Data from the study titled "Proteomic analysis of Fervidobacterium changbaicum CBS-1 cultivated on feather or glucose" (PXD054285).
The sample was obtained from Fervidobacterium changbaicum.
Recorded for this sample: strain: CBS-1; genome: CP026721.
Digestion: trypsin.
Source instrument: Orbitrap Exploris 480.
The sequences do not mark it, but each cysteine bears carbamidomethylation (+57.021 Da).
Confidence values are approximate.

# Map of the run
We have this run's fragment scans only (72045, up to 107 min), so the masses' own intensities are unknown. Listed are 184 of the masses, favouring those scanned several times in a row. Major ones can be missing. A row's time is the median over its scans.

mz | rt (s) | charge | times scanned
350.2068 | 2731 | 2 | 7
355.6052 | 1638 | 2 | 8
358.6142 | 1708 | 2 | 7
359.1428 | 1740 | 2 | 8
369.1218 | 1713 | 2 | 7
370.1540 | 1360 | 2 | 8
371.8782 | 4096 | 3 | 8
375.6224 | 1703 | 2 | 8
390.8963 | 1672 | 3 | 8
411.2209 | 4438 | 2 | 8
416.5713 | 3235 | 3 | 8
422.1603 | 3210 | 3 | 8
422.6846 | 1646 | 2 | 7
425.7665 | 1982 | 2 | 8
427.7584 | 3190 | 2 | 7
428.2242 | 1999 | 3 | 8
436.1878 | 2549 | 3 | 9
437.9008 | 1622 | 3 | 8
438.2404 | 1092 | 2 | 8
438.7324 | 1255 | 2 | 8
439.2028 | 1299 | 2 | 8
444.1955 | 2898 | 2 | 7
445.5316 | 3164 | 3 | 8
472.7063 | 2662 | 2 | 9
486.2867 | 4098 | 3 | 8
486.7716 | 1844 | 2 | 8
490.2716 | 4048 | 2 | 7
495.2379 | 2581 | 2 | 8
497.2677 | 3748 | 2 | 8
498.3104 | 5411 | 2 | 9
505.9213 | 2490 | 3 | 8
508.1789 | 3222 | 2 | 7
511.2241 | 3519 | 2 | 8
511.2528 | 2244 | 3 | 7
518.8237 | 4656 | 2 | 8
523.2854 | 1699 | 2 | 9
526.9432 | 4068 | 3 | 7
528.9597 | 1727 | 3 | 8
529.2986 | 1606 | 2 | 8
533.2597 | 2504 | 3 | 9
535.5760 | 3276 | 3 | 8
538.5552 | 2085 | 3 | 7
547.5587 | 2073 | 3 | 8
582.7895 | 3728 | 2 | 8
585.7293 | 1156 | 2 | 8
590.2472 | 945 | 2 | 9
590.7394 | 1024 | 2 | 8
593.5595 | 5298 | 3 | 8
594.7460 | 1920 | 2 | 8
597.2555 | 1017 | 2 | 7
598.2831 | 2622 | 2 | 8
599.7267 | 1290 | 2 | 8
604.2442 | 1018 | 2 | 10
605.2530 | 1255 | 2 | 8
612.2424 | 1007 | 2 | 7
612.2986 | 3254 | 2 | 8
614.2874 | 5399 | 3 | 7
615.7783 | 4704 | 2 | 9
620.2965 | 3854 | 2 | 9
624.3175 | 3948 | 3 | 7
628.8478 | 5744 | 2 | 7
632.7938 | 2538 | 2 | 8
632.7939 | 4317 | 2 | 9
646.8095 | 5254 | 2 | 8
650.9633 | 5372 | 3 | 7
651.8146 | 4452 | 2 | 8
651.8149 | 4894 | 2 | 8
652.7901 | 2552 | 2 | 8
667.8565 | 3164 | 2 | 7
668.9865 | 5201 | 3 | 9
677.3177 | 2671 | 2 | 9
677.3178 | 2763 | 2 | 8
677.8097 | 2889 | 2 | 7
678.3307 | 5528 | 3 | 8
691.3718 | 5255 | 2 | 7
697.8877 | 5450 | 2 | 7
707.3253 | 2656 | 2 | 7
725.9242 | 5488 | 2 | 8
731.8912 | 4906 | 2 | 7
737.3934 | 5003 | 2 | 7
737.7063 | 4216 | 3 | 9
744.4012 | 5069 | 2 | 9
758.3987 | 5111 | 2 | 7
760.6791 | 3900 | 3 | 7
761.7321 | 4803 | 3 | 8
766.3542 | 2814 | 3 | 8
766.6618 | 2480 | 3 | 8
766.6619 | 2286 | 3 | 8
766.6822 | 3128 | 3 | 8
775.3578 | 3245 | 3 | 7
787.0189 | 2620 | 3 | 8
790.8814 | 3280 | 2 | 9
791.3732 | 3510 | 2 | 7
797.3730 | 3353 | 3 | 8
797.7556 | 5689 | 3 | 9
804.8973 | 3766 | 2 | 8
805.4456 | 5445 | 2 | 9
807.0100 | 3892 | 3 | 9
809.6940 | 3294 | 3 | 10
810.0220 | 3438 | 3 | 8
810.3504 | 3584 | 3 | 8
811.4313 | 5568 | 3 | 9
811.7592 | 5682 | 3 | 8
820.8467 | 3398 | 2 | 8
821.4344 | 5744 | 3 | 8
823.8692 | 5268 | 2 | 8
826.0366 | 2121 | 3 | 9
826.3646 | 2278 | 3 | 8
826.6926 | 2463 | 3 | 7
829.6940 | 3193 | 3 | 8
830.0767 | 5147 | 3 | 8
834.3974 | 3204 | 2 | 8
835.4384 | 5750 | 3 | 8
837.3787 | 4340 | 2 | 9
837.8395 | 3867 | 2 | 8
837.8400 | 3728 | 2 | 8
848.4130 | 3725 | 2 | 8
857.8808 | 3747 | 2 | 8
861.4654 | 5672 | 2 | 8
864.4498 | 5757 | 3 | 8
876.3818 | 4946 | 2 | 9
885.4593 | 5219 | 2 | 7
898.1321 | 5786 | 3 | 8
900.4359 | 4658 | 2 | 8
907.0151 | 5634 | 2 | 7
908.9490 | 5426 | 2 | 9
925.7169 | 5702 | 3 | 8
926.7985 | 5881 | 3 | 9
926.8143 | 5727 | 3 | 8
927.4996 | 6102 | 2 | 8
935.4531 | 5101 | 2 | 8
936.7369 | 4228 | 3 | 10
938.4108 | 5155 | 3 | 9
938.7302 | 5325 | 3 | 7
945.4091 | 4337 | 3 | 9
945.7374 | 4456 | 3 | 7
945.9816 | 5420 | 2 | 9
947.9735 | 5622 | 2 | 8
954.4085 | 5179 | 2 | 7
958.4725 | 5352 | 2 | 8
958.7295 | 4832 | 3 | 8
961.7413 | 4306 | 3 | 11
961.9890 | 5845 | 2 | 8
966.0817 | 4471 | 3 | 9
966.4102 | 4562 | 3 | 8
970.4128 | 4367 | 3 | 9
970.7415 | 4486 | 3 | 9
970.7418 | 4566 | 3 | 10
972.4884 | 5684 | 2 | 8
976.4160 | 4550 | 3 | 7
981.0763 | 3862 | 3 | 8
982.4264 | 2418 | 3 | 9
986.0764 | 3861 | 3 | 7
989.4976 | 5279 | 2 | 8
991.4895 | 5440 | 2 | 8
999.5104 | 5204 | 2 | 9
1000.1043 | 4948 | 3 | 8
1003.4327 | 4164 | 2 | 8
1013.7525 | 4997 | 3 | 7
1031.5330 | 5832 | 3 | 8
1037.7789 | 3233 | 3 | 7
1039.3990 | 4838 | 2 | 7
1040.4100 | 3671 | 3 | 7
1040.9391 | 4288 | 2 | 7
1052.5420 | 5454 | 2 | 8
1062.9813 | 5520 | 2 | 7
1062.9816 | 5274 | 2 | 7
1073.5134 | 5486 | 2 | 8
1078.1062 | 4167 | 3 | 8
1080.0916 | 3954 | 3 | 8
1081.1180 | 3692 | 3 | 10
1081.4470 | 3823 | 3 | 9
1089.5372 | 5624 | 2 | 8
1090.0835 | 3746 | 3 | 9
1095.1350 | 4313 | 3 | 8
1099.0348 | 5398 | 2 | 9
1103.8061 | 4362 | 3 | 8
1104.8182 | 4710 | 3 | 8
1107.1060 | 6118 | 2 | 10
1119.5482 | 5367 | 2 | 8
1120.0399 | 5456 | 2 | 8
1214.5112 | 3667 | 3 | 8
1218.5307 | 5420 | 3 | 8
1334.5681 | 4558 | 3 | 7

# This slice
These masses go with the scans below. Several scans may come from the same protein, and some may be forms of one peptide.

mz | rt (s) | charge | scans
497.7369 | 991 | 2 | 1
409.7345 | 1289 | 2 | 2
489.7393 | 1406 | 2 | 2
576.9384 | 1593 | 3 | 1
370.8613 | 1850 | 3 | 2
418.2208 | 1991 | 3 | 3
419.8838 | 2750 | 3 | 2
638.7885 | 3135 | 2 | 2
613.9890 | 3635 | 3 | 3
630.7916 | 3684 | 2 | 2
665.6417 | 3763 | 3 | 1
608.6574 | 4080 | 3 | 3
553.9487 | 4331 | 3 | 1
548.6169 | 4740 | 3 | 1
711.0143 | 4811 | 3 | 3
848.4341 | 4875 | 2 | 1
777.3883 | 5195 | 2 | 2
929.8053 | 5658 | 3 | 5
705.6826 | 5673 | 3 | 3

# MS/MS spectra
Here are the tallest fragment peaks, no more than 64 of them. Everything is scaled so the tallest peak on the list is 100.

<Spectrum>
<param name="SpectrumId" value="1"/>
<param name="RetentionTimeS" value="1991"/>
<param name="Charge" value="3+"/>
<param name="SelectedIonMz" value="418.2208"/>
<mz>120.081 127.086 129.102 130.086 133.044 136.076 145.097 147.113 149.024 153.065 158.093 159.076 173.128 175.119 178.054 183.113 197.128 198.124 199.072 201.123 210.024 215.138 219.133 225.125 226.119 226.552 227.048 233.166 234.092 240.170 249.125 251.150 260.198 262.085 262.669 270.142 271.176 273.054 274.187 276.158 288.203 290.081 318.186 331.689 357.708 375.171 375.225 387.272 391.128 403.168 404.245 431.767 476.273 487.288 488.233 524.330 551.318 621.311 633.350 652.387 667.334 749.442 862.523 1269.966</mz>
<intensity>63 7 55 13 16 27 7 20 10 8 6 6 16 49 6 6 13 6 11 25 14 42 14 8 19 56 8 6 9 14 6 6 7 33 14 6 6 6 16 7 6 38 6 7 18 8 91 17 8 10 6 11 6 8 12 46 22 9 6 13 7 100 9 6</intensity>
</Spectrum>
Sequence: TCEIPQHLVR
Certainty: 99%
Fragment annotation: y1 = 175.119, y2 = 274.187, y3 = 387.272, y4 = 524.330, y4^2 = 262.669, y5 = 652.387, y6 = 749.442, y6^2 = 375.225, y7 = 862.523, y7^2 = 431.767, b2 = 262.085, b3 = 391.128, y1-17 = 158.093, y5-17^2 = 318.186, a2 = 234.092, Imm-C(cam) = 133.044

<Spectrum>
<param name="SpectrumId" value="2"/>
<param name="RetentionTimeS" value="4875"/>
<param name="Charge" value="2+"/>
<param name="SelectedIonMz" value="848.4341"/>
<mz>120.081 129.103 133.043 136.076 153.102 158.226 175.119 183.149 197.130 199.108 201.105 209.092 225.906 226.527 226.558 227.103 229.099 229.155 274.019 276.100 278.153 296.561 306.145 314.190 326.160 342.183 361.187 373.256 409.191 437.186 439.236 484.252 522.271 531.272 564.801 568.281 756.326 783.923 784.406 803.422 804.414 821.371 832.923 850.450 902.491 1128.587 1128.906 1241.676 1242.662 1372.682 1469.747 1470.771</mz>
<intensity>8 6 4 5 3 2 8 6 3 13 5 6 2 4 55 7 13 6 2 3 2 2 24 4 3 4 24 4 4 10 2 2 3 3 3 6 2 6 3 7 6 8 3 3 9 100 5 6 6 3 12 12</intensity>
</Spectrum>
Sequence: EPPMLPEVSEVDVVR
Certainty: 99%
Fragment annotation: y1 = 175.119, y3 = 373.256, y7 = 803.422, y8 = 902.491, y10 = 1128.587, y10^2 = 564.801, y11 = 1241.676, y14^2 = 783.923, b2 = 227.103, b5 = 568.281, b2-18 = 209.092, b3-18 = 306.145, b4-18 = 437.186, a2 = 199.108, int PM-28 = 201.105, int PM = 229.099, int PML = 342.183, int PPML = 439.236

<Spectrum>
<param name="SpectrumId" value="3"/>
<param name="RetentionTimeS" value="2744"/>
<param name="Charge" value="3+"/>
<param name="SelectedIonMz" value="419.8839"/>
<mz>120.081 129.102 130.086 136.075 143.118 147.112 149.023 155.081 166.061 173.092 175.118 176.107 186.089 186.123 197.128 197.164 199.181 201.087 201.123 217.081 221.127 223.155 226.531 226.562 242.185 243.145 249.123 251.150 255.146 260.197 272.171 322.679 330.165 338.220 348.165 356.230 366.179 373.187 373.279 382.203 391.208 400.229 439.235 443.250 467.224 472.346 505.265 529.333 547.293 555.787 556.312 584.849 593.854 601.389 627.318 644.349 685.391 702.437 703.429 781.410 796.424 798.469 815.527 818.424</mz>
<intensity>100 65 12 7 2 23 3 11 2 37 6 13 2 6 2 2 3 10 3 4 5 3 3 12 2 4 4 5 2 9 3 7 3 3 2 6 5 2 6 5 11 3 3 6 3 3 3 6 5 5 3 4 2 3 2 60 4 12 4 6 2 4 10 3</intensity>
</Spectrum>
Sequence: FTDIHPFQPR
Certainty: 99%
Fragment annotation: y1 = 175.118, y2 = 272.171, y3 = 400.229, y4 = 547.293, y5 = 644.349, y5^2 = 322.679, y6 = 781.410, y6^2 = 391.208, y8^2 = 505.265, y9^2 = 555.787, b2 = 249.123, y2-17 = 255.146, y5-17 = 627.318, y7-17^2 = 439.235, a2 = 221.127, int TDI = 330.165, int DIH = 366.179, int PFQ = 373.187, int TDIH = 467.224, Imm-F = 120.081

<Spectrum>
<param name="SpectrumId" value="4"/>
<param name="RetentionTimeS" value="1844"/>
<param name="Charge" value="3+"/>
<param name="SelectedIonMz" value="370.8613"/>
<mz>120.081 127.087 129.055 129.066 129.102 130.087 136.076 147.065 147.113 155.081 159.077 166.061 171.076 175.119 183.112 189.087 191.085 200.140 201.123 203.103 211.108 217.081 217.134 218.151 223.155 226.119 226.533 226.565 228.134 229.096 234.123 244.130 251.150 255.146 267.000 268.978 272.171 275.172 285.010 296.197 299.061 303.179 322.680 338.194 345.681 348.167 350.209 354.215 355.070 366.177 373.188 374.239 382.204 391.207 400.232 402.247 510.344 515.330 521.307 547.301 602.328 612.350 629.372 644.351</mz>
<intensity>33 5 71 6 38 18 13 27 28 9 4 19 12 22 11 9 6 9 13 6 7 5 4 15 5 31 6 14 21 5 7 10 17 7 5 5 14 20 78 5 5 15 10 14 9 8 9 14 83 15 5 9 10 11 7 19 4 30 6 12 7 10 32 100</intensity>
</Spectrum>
Compared with scan 3, the neutral mass is about 147.07 Da lighter. The peaks in common include scan 3's y1, y2, y3, y4, y5, y5^2 and y6^2.
Sequence: TDIHPFQPR
Certainty: 99%
Fragment annotation: y1 = 175.119, y2 = 272.171, y3 = 400.232, y4 = 547.301, y5 = 644.351, y5^2 = 322.680, y6^2 = 391.207, b2 = 217.081, y2-17 = 255.146, a2 = 189.087, int DIH = 366.177, int PFQ = 373.188, Imm-F = 120.081

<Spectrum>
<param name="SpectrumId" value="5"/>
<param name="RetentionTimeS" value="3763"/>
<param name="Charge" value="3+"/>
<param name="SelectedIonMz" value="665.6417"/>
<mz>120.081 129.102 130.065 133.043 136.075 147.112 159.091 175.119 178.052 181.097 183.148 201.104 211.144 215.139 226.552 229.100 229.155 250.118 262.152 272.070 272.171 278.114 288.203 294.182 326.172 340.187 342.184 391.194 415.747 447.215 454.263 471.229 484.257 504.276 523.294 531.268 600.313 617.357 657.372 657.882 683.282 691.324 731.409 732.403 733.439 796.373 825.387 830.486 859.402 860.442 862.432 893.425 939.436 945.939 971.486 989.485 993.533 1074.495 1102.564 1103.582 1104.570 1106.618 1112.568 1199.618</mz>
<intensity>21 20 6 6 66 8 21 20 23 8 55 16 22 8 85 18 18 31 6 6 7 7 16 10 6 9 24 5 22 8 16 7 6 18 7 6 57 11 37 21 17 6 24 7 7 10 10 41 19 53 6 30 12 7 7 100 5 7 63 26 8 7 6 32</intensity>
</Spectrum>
Sequence: NYSVDRGFYPLGSCTMK
Certainty: 90%
Fragment annotation: y1 = 147.112, y6 = 683.282, y7 = 796.373, y8 = 893.425, y8^2 = 447.215, b2 = 278.114, b8 = 939.436, y1-18 = 129.102, y3-18^2 = 181.097, a2 = 250.118, Imm-F = 120.081, Imm-C(cam) = 133.043, Imm-Y = 136.075
Probably mixed in: MPIEENISELR, 2+, precursor 665.84. Ions: y1 = 175.119, b2 = 229.100, y2 = 288.203, b3 = 342.184, b4 = 471.229, y4 = 504.276, y6 = 731.409

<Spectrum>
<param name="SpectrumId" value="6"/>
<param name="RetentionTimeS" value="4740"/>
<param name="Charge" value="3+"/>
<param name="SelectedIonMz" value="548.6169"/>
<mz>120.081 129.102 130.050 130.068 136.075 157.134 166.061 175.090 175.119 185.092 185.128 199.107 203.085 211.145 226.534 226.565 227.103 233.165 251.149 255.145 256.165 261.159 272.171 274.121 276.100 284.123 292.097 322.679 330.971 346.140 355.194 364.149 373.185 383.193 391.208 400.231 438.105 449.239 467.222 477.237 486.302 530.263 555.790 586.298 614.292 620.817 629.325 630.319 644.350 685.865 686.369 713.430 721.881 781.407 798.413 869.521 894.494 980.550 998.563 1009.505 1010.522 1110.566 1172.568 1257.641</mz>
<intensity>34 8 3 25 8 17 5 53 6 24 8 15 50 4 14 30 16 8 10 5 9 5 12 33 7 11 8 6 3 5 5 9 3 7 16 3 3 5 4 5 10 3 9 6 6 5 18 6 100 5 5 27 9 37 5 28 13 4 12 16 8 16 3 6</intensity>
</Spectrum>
Against scan 3, the neutral mass is about 386.20 Da heavier. Recurring here: scan 3's y1, y2, y3, y5, y5^2, y6, y6^2 and y9^2.
Sequence: MAALFTDIHPFQPR
Certainty: 99%
Fragment annotation: y1 = 175.119, y2 = 272.171, y3 = 400.231, y5 = 644.350, y5^2 = 322.679, y6 = 781.407, y6^2 = 391.208, y7 = 894.494, y9 = 1110.566, y9^2 = 555.790, y10 = 1257.641, y10^2 = 629.325, y11^2 = 685.865, b2 = 203.085, b3 = 274.121, y2-17 = 255.145, y10-17^2 = 620.817, a2 = 175.090, int AL-28 = 157.134, int AL = 185.128, int LF-28 = 233.165, int IH = 251.149, int AAL = 256.165, int LF = 261.159, int FTD-18 = 346.140, int FTD = 364.149, int PFQ = 373.185, int TDIH = 467.222, int LFTD = 477.237, Imm-F = 120.081, y11^2 iso1 = 686.369

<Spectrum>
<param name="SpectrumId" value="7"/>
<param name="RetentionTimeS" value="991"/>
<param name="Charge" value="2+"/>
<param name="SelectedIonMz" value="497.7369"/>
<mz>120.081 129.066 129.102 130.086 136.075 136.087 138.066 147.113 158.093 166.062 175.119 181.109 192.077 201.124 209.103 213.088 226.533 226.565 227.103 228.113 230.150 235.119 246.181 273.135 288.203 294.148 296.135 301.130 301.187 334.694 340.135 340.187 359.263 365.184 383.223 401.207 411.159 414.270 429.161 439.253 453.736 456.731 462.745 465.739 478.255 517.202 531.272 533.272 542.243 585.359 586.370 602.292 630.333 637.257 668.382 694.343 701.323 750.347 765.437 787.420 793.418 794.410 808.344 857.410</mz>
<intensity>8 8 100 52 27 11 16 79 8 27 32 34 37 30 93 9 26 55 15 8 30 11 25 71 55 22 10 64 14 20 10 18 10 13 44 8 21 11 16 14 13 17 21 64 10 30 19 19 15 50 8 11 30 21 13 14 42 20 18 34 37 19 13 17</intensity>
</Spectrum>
Sequence: HYTDLAM[Oxidation]K
Certainty: 99%
Fragment annotation: y1 = 147.113, y2 = 294.148, y3 = 365.184, y6 = 694.343, y7 = 857.410, b2 = 301.130, b4 = 517.202, b6 = 701.323, y1-18 = 129.102, y1-17 = 130.086, y2-64 = 230.150, y3-64 = 301.187, y4-64 = 414.270, a2 = 273.135, parent-64^2 = 465.739, Imm-Y = 136.075

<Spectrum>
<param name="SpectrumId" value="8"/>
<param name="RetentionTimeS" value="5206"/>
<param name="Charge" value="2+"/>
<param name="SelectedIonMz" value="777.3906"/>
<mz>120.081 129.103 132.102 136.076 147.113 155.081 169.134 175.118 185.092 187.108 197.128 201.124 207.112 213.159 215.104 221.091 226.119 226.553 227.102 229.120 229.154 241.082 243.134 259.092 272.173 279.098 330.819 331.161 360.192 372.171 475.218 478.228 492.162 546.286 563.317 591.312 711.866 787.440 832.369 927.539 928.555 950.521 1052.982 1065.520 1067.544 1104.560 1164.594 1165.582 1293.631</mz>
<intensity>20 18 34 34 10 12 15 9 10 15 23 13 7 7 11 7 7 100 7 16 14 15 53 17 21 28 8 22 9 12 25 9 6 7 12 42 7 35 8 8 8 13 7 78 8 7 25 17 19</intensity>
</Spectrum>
Sequence: KGYELPVYDVEEL
Certainty: 99%
Fragment annotation: y1 = 132.102, b4 = 478.228, b5 = 591.312, b7 = 787.440, b9 = 1065.520, b10 = 1164.594, b11 = 1293.631, y2-18 = 243.134, y3-18 = 372.171, a5 = 563.317, int PVY = 360.192, int PVYD = 475.218, Imm-Y = 136.076

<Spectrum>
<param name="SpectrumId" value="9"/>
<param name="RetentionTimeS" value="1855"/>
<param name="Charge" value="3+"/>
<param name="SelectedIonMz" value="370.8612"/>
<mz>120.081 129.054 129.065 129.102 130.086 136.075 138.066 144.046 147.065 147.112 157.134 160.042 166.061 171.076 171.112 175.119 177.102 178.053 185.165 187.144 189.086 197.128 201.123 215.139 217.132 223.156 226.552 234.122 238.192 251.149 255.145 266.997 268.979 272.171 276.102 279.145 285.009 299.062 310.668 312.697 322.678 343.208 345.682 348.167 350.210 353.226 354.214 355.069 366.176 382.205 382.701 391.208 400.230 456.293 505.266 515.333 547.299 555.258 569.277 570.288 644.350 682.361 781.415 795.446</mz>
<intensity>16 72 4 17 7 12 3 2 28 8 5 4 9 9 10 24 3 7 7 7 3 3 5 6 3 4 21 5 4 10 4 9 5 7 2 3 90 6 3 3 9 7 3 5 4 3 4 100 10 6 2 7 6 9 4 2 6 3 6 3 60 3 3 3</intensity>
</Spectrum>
Same precursor as scan 4 and at about the same time. Recurring here: that scan's y1, y2, y3, y4, y5, y5^2 and y6^2.
Sequence: TDIHPFQPR
Certainty: 99%
Fragment annotation: y1 = 175.119, y2 = 272.171, y3 = 400.230, y4 = 547.299, y5 = 644.350, y5^2 = 322.678, y6 = 781.415, y6^2 = 391.208, y8^2 = 505.266, y2-17 = 255.145, a2 = 189.086, int DIH = 366.176, Imm-F = 120.081

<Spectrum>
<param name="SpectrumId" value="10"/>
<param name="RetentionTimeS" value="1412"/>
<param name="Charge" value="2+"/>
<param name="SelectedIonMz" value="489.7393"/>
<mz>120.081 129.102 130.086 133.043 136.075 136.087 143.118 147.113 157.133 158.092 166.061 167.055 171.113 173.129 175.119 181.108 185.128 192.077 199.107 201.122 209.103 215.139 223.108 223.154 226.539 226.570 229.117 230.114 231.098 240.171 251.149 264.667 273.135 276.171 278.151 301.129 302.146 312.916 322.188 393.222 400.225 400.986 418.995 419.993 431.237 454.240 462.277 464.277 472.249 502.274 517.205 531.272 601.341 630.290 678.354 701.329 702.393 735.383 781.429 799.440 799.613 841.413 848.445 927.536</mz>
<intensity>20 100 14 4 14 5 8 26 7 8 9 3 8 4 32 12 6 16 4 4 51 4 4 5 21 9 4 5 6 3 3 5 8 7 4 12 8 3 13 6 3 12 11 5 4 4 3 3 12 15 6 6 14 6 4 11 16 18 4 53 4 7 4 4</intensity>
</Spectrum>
Relative to scan 7, the neutral mass is about 16.00 Da lighter. Recurring here: that scan's b2, b4, b6 and y1. Moved by the same mass: that scan's y2 to 278.151, y6 to 678.354, y7 to 841.413.
Sequence: HYTDLAMK
Certainty: 99%
Fragment annotation: y1 = 147.113, y2 = 278.151, y4 = 462.277, y6 = 678.354, y7 = 841.413, b2 = 301.129, b4 = 517.205, b5 = 630.290, b6 = 701.329, y1-18 = 129.102, y1-17 = 130.086, a2 = 273.135, Imm-Y = 136.075

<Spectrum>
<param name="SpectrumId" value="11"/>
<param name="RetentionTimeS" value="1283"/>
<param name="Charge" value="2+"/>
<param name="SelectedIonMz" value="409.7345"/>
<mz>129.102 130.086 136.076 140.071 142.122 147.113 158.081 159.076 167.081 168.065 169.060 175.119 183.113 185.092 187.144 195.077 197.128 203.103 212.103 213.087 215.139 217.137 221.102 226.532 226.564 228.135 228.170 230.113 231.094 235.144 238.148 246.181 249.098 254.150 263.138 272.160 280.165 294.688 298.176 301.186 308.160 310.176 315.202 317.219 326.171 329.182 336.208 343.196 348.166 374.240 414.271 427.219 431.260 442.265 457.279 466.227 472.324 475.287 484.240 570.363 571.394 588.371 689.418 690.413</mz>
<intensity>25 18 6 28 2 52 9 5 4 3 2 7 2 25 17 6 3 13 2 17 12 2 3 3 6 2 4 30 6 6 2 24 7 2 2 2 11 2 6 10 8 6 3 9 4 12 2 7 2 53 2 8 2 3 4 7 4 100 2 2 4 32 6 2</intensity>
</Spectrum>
Sequence: ETITGAVK
Certainty: 99%
Fragment annotation: y1 = 147.113, y2 = 246.181, y3 = 317.219, y4 = 374.240, y5 = 475.287, y5^2 = 238.148, y6 = 588.371, y6^2 = 294.688, y7 = 689.418, b2 = 231.094, y1-18 = 129.102, y1-17 = 130.086, y2-18 = 228.170, y5-18 = 457.279, y6-18 = 570.363, y7-18^2 = 336.208, b2-18 = 213.087, b3-18 = 326.171, b4-18 = 427.219, b5-18 = 484.240, a2 = 203.103, int TG = 159.076, int TI-28 = 187.144, int TI-18 = 197.128, int TGA-18 = 212.103, int TI = 215.139, int GAV = 228.135, int TGA = 230.113, int ITG-18 = 254.150, int ITG = 272.160, int TGAV = 329.182, int ITGA = 343.196

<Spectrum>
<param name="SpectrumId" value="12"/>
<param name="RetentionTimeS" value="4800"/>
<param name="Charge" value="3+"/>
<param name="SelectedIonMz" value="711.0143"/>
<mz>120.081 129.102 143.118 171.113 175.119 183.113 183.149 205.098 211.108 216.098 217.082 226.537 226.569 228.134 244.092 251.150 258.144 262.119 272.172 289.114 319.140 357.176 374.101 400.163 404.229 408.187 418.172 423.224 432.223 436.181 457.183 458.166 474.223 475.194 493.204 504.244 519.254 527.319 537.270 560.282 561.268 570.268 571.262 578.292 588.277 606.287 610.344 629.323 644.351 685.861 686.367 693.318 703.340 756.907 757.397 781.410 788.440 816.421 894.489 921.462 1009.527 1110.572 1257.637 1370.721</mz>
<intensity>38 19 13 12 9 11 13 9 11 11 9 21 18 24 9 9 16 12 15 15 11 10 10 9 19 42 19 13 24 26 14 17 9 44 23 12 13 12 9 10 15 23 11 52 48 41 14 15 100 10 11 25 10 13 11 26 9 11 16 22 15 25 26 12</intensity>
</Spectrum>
Against scan 6, the neutral mass is about 487.19 Da heavier. Recurring here: that scan's y2, y5, y6, y7, y9, y10, y10^2 and y11^2.
Sequence: INEDM[Oxidation]AALFTDIHPFQPR
Certainty: 99%
Fragment annotation: y1 = 175.119, y2 = 272.172, y5 = 644.351, y6 = 781.410, y7 = 894.489, y8 = 1009.527, y9 = 1110.572, y10 = 1257.637, y10^2 = 629.323, y11 = 1370.721, y11^2 = 685.861, y13^2 = 756.907, b2 = 228.134, b3 = 357.176, b2-17 = 211.108, Imm-F = 120.081, y11^2 iso1 = 686.367

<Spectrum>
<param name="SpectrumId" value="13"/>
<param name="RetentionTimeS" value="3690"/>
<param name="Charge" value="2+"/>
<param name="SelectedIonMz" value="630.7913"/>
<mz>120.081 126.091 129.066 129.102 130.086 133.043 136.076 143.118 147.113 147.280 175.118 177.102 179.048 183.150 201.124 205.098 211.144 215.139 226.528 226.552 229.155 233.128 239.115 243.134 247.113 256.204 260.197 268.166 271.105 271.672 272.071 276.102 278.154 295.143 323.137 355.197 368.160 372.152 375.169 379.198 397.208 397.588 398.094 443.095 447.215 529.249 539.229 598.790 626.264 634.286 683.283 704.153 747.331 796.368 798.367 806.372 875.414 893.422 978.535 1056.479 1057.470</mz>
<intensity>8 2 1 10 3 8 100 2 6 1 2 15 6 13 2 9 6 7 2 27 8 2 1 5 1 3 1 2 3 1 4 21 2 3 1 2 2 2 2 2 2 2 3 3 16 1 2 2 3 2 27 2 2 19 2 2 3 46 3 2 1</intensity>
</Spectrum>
Against scan 5, this peptide measures about 734.34 Da lighter. The peaks in common include that scan's y1, y6, y7, y8 and y8^2. Moved by the same mass: scan 5's b8 to 205.098 (b2 here).
Sequence: GFYPLGSCTMK
Certainty: 99%
Fragment annotation: y1 = 147.113, y2 = 278.154, y3 = 379.198, y4 = 539.229, y5 = 626.264, y6 = 683.283, y7 = 796.368, y8 = 893.422, y8^2 = 447.215, y9 = 1056.479, b2 = 205.098, b3 = 368.160, y1-18 = 129.102, y1-17 = 130.086, y8-18 = 875.414, a2 = 177.102, int PL-28 = 183.150, int PL = 211.144, int PLG = 268.166, int PLGS = 355.197, Imm-F = 120.081, Imm-C(cam) = 133.043, Imm-Y = 136.076

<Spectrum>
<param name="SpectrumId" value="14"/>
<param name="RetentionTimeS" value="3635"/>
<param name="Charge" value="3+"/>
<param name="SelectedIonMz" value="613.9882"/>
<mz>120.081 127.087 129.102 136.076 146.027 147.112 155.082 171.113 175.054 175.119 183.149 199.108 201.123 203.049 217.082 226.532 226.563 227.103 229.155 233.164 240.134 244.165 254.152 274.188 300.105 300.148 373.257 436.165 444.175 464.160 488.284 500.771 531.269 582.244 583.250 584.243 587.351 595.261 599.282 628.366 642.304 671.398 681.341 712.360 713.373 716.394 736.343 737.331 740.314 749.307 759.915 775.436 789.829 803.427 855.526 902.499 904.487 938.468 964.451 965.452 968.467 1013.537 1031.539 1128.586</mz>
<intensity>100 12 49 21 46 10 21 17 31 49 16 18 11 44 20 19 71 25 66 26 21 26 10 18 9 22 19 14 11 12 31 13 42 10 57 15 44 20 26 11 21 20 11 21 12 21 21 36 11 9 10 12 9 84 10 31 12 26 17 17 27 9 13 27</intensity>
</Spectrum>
Relative to scan 2, this peptide measures about 144.09 Da heavier. Shared peaks include that scan's y1, y3, y7, y8 and y10.
Sequence: KEPPM[Oxidation]LPEVSEVDVVR
Certainty: 99%
Fragment annotation: y1 = 175.119, y2 = 274.188, y3 = 373.257, y4 = 488.284, y5 = 587.351, y6 = 716.394, y7 = 803.427, y8 = 902.499, y9 = 1031.539, y10 = 1128.586, b5 = 599.282, b5^2 = 300.148, b8 = 938.468, y9-18 = 1013.537, b2-18 = 240.134

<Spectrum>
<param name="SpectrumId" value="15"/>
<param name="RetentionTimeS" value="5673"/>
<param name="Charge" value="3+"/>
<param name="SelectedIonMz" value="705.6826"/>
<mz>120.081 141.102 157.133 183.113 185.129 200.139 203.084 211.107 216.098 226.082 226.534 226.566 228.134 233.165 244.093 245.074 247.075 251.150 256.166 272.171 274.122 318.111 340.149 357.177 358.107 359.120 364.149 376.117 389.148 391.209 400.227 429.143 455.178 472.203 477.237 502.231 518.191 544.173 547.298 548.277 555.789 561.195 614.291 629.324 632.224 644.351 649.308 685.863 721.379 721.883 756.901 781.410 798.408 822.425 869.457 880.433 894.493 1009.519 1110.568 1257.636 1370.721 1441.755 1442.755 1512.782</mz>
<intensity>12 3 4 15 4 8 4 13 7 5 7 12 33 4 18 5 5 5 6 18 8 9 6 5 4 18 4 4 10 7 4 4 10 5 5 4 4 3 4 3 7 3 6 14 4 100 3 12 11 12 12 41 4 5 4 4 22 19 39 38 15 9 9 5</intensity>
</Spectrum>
Relative to scan 12, the neutral mass is about 16.00 Da lighter. The peaks in common include scan 12's y7, y8, y9, y10, y10^2, y11, y11^2 and y13^2.
Sequence: INEDMAALFTDIHPFQPR
Certainty: 99%
Fragment annotation: y2 = 272.171, y3 = 400.227, y4 = 547.298, y5 = 644.351, y6 = 781.410, y6^2 = 391.209, y7 = 894.493, y8 = 1009.519, y9 = 1110.568, y9^2 = 555.789, y10 = 1257.636, y10^2 = 629.324, y11 = 1370.721, y11^2 = 685.863, y12 = 1441.755, y12^2 = 721.379, y13 = 1512.782, y13^2 = 756.901, y14^2 = 822.425, b2 = 228.134, b3 = 357.177, b4 = 472.203, b2-17 = 211.107, b3-17 = 340.149, b4-17 = 455.178, a2 = 200.139, int AL-28 = 157.133, int AL = 185.129, int MA = 203.084, int NE-28 = 216.098, int NE-18 = 226.082, int NE = 244.093, int DM = 247.075, int IH = 251.150, int AAL = 256.166, int MAA = 274.122, int DMA = 318.111, int EDM-18 = 358.107, int NED = 359.120, int FTD = 364.149, int EDM = 376.117, int DMAA = 389.148, int LFTD = 477.237, Imm-F = 120.081, y12^2 iso1 = 721.883, y12 iso1 = 1442.755

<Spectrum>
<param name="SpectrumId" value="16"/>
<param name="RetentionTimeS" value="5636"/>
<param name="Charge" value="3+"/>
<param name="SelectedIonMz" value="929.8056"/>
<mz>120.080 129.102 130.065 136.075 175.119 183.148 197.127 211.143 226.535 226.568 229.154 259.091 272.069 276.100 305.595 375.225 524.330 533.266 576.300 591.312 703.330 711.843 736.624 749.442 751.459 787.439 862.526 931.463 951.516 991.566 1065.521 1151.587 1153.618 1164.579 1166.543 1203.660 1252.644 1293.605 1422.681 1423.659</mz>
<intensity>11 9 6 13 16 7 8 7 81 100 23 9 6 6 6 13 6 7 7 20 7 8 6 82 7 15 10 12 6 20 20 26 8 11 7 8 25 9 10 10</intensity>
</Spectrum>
Against scan 8, the neutral mass is about 1233.63 Da heavier. Recurring here: that scan's b5, b7 and b9.
Sequence: KGYELPVYDVEELTCEIPQHLVR
Certainty: 99%
Fragment annotation: y1 = 175.119, y4 = 524.330, y6 = 749.442, y6^2 = 375.225, y7 = 862.526, y8 = 991.566, y9 = 1151.587, y9^2 = 576.300, y10 = 1252.644, b5 = 591.312, b7 = 787.439, b9 = 1065.521, b9^2 = 533.266, b12 = 1422.681, b12^2 = 711.843, b12-17^2 = 703.330, int LP-28 = 183.148, int PV = 197.127, int LP = 211.143, int EE = 259.091, Imm-Y = 136.075

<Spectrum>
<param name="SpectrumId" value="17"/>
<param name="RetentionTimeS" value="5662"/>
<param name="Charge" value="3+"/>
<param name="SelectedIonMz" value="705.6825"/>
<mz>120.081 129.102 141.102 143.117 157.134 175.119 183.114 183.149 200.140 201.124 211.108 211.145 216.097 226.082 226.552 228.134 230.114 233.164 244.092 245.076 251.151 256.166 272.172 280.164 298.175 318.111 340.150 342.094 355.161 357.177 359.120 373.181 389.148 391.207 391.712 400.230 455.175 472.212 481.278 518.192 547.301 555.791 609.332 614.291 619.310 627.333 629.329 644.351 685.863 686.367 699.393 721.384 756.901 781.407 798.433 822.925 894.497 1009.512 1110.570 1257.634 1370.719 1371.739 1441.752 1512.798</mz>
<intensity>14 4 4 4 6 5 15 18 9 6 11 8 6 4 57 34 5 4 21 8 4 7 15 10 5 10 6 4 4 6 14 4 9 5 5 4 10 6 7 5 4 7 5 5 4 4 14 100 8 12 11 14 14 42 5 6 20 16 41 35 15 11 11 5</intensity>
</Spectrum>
Same precursor as scan 15 and at about the same time. The peaks in common include that scan's y10, y10^2, y11, y11^2, y12, y12^2, y13 and y13^2.
Sequence: INEDMAALFTDIHPFQPR
Certainty: 99%
Fragment annotation: y1 = 175.119, y2 = 272.172, y3 = 400.230, y4 = 547.301, y5 = 644.351, y6 = 781.407, y6^2 = 391.207, y7 = 894.497, y8 = 1009.512, y9 = 1110.570, y9^2 = 555.791, y10 = 1257.634, y10^2 = 629.329, y11 = 1370.719, y11^2 = 685.863, y12 = 1441.752, y12^2 = 721.384, y13 = 1512.798, y13^2 = 756.901, b2 = 228.134, b3 = 357.177, b4 = 472.212, y5-17 = 627.333, b2-17 = 211.108, b3-17 = 340.150, b4-17 = 455.175, a2 = 200.140, int NE-28 = 216.097, int NE-18 = 226.082, int NE = 244.092, int ED = 245.076, int IH = 251.151, int AAL = 256.166, int DMA = 318.111, int NED = 359.120, int DMAA = 389.148, Imm-F = 120.081, y6^2 iso1 = 391.712, y11^2 iso1 = 686.367

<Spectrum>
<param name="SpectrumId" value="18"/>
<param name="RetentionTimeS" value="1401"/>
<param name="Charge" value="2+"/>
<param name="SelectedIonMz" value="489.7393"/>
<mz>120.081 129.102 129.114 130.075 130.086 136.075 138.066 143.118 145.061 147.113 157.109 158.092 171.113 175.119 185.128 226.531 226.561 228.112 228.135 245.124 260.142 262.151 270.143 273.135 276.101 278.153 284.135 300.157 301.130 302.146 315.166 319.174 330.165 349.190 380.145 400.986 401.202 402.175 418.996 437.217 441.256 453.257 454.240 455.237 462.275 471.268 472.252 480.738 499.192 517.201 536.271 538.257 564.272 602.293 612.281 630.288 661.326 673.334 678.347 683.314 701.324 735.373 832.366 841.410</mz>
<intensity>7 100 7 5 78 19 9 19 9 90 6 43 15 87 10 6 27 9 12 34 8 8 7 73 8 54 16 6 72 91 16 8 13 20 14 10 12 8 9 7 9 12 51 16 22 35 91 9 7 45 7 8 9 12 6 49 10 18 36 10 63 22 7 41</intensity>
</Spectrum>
The same precursor as scan 10 and at about the same time. The peaks in common include that scan's b4, b5, b6, y1, y2, y4, y6 and y7.
Sequence: HYTDLAMK
Certainty: 99%
Fragment annotation: y1 = 147.113, y2 = 278.153, y3 = 349.190, y4 = 462.275, y6 = 678.347, y7 = 841.410, b2 = 301.130, b3 = 402.175, b4 = 517.201, b5 = 630.288, b6 = 701.324, b7 = 832.366, y1-18 = 129.102, y1-17 = 130.086, y2-18 = 260.142, y6-17 = 661.326, b4-18 = 499.192, b5-18 = 612.281, b6-18 = 683.314, a2 = 273.135, a5 = 602.293, a6 = 673.334, parent-18^2 = 480.738, int LA = 185.128, int DLA = 300.157, int TDL = 330.165, int YTD = 380.145, int TDLA = 401.202, Imm-Y = 136.075

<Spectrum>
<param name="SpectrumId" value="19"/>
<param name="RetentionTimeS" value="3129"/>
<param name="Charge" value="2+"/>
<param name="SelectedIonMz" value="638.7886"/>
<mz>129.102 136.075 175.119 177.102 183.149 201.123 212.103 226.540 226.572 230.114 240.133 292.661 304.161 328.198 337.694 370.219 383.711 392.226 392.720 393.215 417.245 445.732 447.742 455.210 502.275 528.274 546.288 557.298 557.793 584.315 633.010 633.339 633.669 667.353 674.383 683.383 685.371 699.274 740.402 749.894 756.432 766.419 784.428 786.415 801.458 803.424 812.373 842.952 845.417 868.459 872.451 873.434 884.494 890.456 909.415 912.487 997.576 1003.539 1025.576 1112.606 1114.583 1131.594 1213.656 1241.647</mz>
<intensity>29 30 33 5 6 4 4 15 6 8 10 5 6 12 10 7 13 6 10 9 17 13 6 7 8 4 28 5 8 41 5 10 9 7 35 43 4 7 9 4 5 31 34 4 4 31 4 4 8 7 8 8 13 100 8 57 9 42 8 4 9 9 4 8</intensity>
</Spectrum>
Compared with scan 13, this peptide measures about 15.99 Da heavier. Moved by the same mass, divided by the ion's charge: scan 13's y6 to 699.274, y7 to 812.373, y8 to 909.415, y8^2 to 455.210.
Sequence: GFYPLGSCTM[Oxidation]K
Certainty: 90%
Fragment annotation: y6 = 699.274, y7 = 812.373, y8 = 909.415, y8^2 = 455.210, y1-18 = 129.102, y8-64 = 845.417, a2 = 177.102, Imm-Y = 136.075
Probably mixed in: GGVRVDVTQLSEKELER, 3+, precursor 639.01. Ions: y1 = 175.119, y2 = 304.161, b4 = 370.219, y3 = 417.245, y4 = 546.288, b6 = 584.315, y5 = 674.383, b7 = 683.383, b8 = 784.428, y6 = 803.424, y7 = 890.456, b9 = 912.487, y8 = 1003.539, b10 = 1025.576, b11 = 1112.606, y9 = 1131.594, b12 = 1241.647

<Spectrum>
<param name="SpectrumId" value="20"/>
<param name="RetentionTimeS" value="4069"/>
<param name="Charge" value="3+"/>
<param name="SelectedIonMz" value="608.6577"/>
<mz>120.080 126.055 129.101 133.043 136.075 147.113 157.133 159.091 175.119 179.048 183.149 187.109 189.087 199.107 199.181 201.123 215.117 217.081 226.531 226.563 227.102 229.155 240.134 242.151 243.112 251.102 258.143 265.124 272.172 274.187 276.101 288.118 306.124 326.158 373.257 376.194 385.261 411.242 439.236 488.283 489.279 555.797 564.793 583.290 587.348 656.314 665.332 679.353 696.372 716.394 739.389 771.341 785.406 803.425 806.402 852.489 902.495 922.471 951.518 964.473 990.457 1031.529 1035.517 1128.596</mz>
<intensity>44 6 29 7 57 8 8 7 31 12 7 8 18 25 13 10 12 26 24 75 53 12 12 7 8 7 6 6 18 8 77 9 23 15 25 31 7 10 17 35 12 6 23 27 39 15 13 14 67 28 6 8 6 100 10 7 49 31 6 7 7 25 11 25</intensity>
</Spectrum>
Compared with scan 14, this peptide measures about 15.99 Da lighter. Recurring here: that scan's y3, y4, y5, y6, y7, y8, y9 and y10. Moved by the same mass: that scan's b5 to 583.290, b8 to 922.471.
Sequence: KEPPMLPEVSEVDVVR
Certainty: 99%
Fragment annotation: y1 = 175.119, y2 = 274.187, y3 = 373.257, y4 = 488.283, y5 = 587.348, y6 = 716.394, y7 = 803.425, y8 = 902.495, y9 = 1031.529, y10 = 1128.596, y10^2 = 564.793, b2 = 258.143, b5 = 583.290, b6 = 696.372, b8 = 922.471, y7-18 = 785.406, y10-18^2 = 555.797, b2-18 = 240.134, b6-17 = 679.353, int VS = 187.109, int SE-28 = 189.087, int EP-28 = 199.107, int SE = 217.081, int EP = 227.102, int PPML = 439.236, int PPMLPE = 665.332

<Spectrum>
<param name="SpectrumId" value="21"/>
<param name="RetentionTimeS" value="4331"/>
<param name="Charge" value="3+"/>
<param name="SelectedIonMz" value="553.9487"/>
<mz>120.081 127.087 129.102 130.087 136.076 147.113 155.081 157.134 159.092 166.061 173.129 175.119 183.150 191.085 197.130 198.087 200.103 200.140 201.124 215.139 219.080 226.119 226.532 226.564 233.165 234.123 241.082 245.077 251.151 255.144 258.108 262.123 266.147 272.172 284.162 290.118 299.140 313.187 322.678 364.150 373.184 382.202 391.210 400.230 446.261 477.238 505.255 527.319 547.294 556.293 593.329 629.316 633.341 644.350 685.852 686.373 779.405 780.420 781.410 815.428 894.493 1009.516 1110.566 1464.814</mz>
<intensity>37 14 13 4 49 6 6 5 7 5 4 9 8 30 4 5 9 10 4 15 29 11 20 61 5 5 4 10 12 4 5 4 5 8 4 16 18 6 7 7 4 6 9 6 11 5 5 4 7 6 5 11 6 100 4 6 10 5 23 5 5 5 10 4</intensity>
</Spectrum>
Relative to scan 6, the neutral mass is about 16.00 Da heavier. Shared peaks include scan 6's y5, y5^2, y6, y6^2, y7, y9, y10^2 and y11^2. Moved by the same mass: that scan's b2 to 219.080, b3 to 290.118.
Sequence: M[Oxidation]AALFTDIHPFQPR
Certainty: 99%
Fragment annotation: y1 = 175.119, y2 = 272.172, y3 = 400.230, y4 = 547.294, y5 = 644.350, y5^2 = 322.678, y6 = 781.410, y6^2 = 391.210, y7 = 894.493, y8 = 1009.516, y8^2 = 505.255, y9 = 1110.566, y10^2 = 629.316, y11^2 = 685.852, b2 = 219.080, b3 = 290.118, y2-17 = 255.144, b2-64 = 155.081, b3-64 = 226.119, b8-64 = 815.428, a2 = 191.085, a3 = 262.123, int IH = 251.151, int FTD = 364.150, int PFQ = 373.184, Imm-F = 120.081

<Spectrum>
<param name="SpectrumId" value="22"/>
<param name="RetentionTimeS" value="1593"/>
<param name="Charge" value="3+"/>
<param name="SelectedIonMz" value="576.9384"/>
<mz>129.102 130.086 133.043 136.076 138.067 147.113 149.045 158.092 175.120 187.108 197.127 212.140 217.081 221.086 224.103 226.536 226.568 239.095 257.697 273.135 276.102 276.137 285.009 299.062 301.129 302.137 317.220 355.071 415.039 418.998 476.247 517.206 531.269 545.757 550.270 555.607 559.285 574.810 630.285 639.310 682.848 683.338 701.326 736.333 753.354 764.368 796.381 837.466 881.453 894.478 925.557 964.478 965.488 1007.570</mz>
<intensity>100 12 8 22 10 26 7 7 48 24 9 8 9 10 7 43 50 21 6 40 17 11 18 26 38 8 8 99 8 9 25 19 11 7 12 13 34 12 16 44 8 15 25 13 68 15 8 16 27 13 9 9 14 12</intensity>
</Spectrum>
Compared with scan 7, the neutral mass is about 734.33 Da heavier. Recurring here: that scan's b2, b4 and b6. Shifted by that mass: that scan's y1 to 881.453 (y7 here).
Sequence: HYTDLAM[Oxidation]KNYSVDR
Certainty: 99%
Fragment annotation: y1 = 175.120, y4 = 476.247, y5 = 639.310, y6 = 753.354, y7 = 881.453, y9^2 = 550.270, y13^2 = 796.381, b2 = 301.129, b4 = 517.206, b5 = 630.285, b6 = 701.326, b9^2 = 545.757, y1-17 = 158.092, y6-17 = 736.333, a2 = 273.135, parent-64^3 = 555.607, int SVD = 302.137, Imm-Y = 136.076

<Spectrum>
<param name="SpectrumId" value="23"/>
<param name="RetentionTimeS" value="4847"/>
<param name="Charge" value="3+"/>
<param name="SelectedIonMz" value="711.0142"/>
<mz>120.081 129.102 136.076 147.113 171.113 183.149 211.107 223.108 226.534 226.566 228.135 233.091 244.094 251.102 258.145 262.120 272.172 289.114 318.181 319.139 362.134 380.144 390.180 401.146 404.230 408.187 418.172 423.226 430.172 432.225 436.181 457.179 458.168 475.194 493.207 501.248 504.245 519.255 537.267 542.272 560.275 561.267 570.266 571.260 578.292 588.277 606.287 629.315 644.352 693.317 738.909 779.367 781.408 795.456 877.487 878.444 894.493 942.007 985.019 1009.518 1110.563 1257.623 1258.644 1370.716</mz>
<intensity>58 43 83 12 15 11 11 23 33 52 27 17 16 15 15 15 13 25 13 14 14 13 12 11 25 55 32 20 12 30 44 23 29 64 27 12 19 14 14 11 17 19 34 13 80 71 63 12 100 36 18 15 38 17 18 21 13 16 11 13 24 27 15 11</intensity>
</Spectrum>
Same precursor as scan 12. The peaks in common include that scan's y5, y6, y7, y8, y9, y10, y10^2 and y11.
Sequence: INEDM[Oxidation]AALFTDIHPFQPR
Certainty: 99%
Fragment annotation: y2 = 272.172, y5 = 644.352, y6 = 781.408, y7 = 894.493, y8 = 1009.518, y9 = 1110.563, y10 = 1257.623, y10^2 = 629.315, y11 = 1370.716, b2 = 228.135, b2-17 = 211.107, Imm-F = 120.081

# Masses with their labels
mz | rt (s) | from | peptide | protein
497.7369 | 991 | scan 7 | HYTDLAM[Oxidation]K | gcvPB
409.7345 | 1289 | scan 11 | ETITGAVK | gcvPB
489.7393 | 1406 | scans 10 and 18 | HYTDLAMK | gcvPB
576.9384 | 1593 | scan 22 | HYTDLAM[Oxidation]KNYSVDR | gcvPB
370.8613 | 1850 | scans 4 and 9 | TDIHPFQPR | gcvPB
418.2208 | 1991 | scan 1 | TCEIPQHLVR | gcvPB
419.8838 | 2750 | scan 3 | FTDIHPFQPR | gcvPB
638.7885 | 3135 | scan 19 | GFYPLGSCTM[Oxidation]K | gcvPB
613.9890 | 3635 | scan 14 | KEPPM[Oxidation]LPEVSEVDVVR | gcvPB
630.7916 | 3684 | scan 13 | GFYPLGSCTMK | gcvPB
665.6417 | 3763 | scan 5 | NYSVDRGFYPLGSCTMK | gcvPB
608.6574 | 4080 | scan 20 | KEPPMLPEVSEVDVVR | gcvPB
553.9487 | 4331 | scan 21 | M[Oxidation]AALFTDIHPFQPR | gcvPB
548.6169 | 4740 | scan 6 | MAALFTDIHPFQPR | gcvPB
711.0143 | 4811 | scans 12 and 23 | INEDM[Oxidation]AALFTDIHPFQPR | gcvPB
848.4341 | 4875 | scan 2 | EPPMLPEVSEVDVVR | gcvPB
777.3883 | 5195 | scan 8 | KGYELPVYDVEEL | gcvPB
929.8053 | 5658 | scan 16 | KGYELPVYDVEELTCEIPQHLVR | gcvPB
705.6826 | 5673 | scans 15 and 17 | INEDMAALFTDIHPFQPR | gcvPB

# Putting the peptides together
- Scans 1, 2, 3, 4, 5, 6, 7, 8, 9, 10, 11, 12, 13, 14, 15, 16, 17, 18, 19, 20, 21, 22 and 23: 14 peptides of Probable glycine dehydrogenase (decarboxylating) subunit 2 (gcvPB, A0ABX5QRC0). These scans cover residues 12-75 and 80-105 of its 477 residues.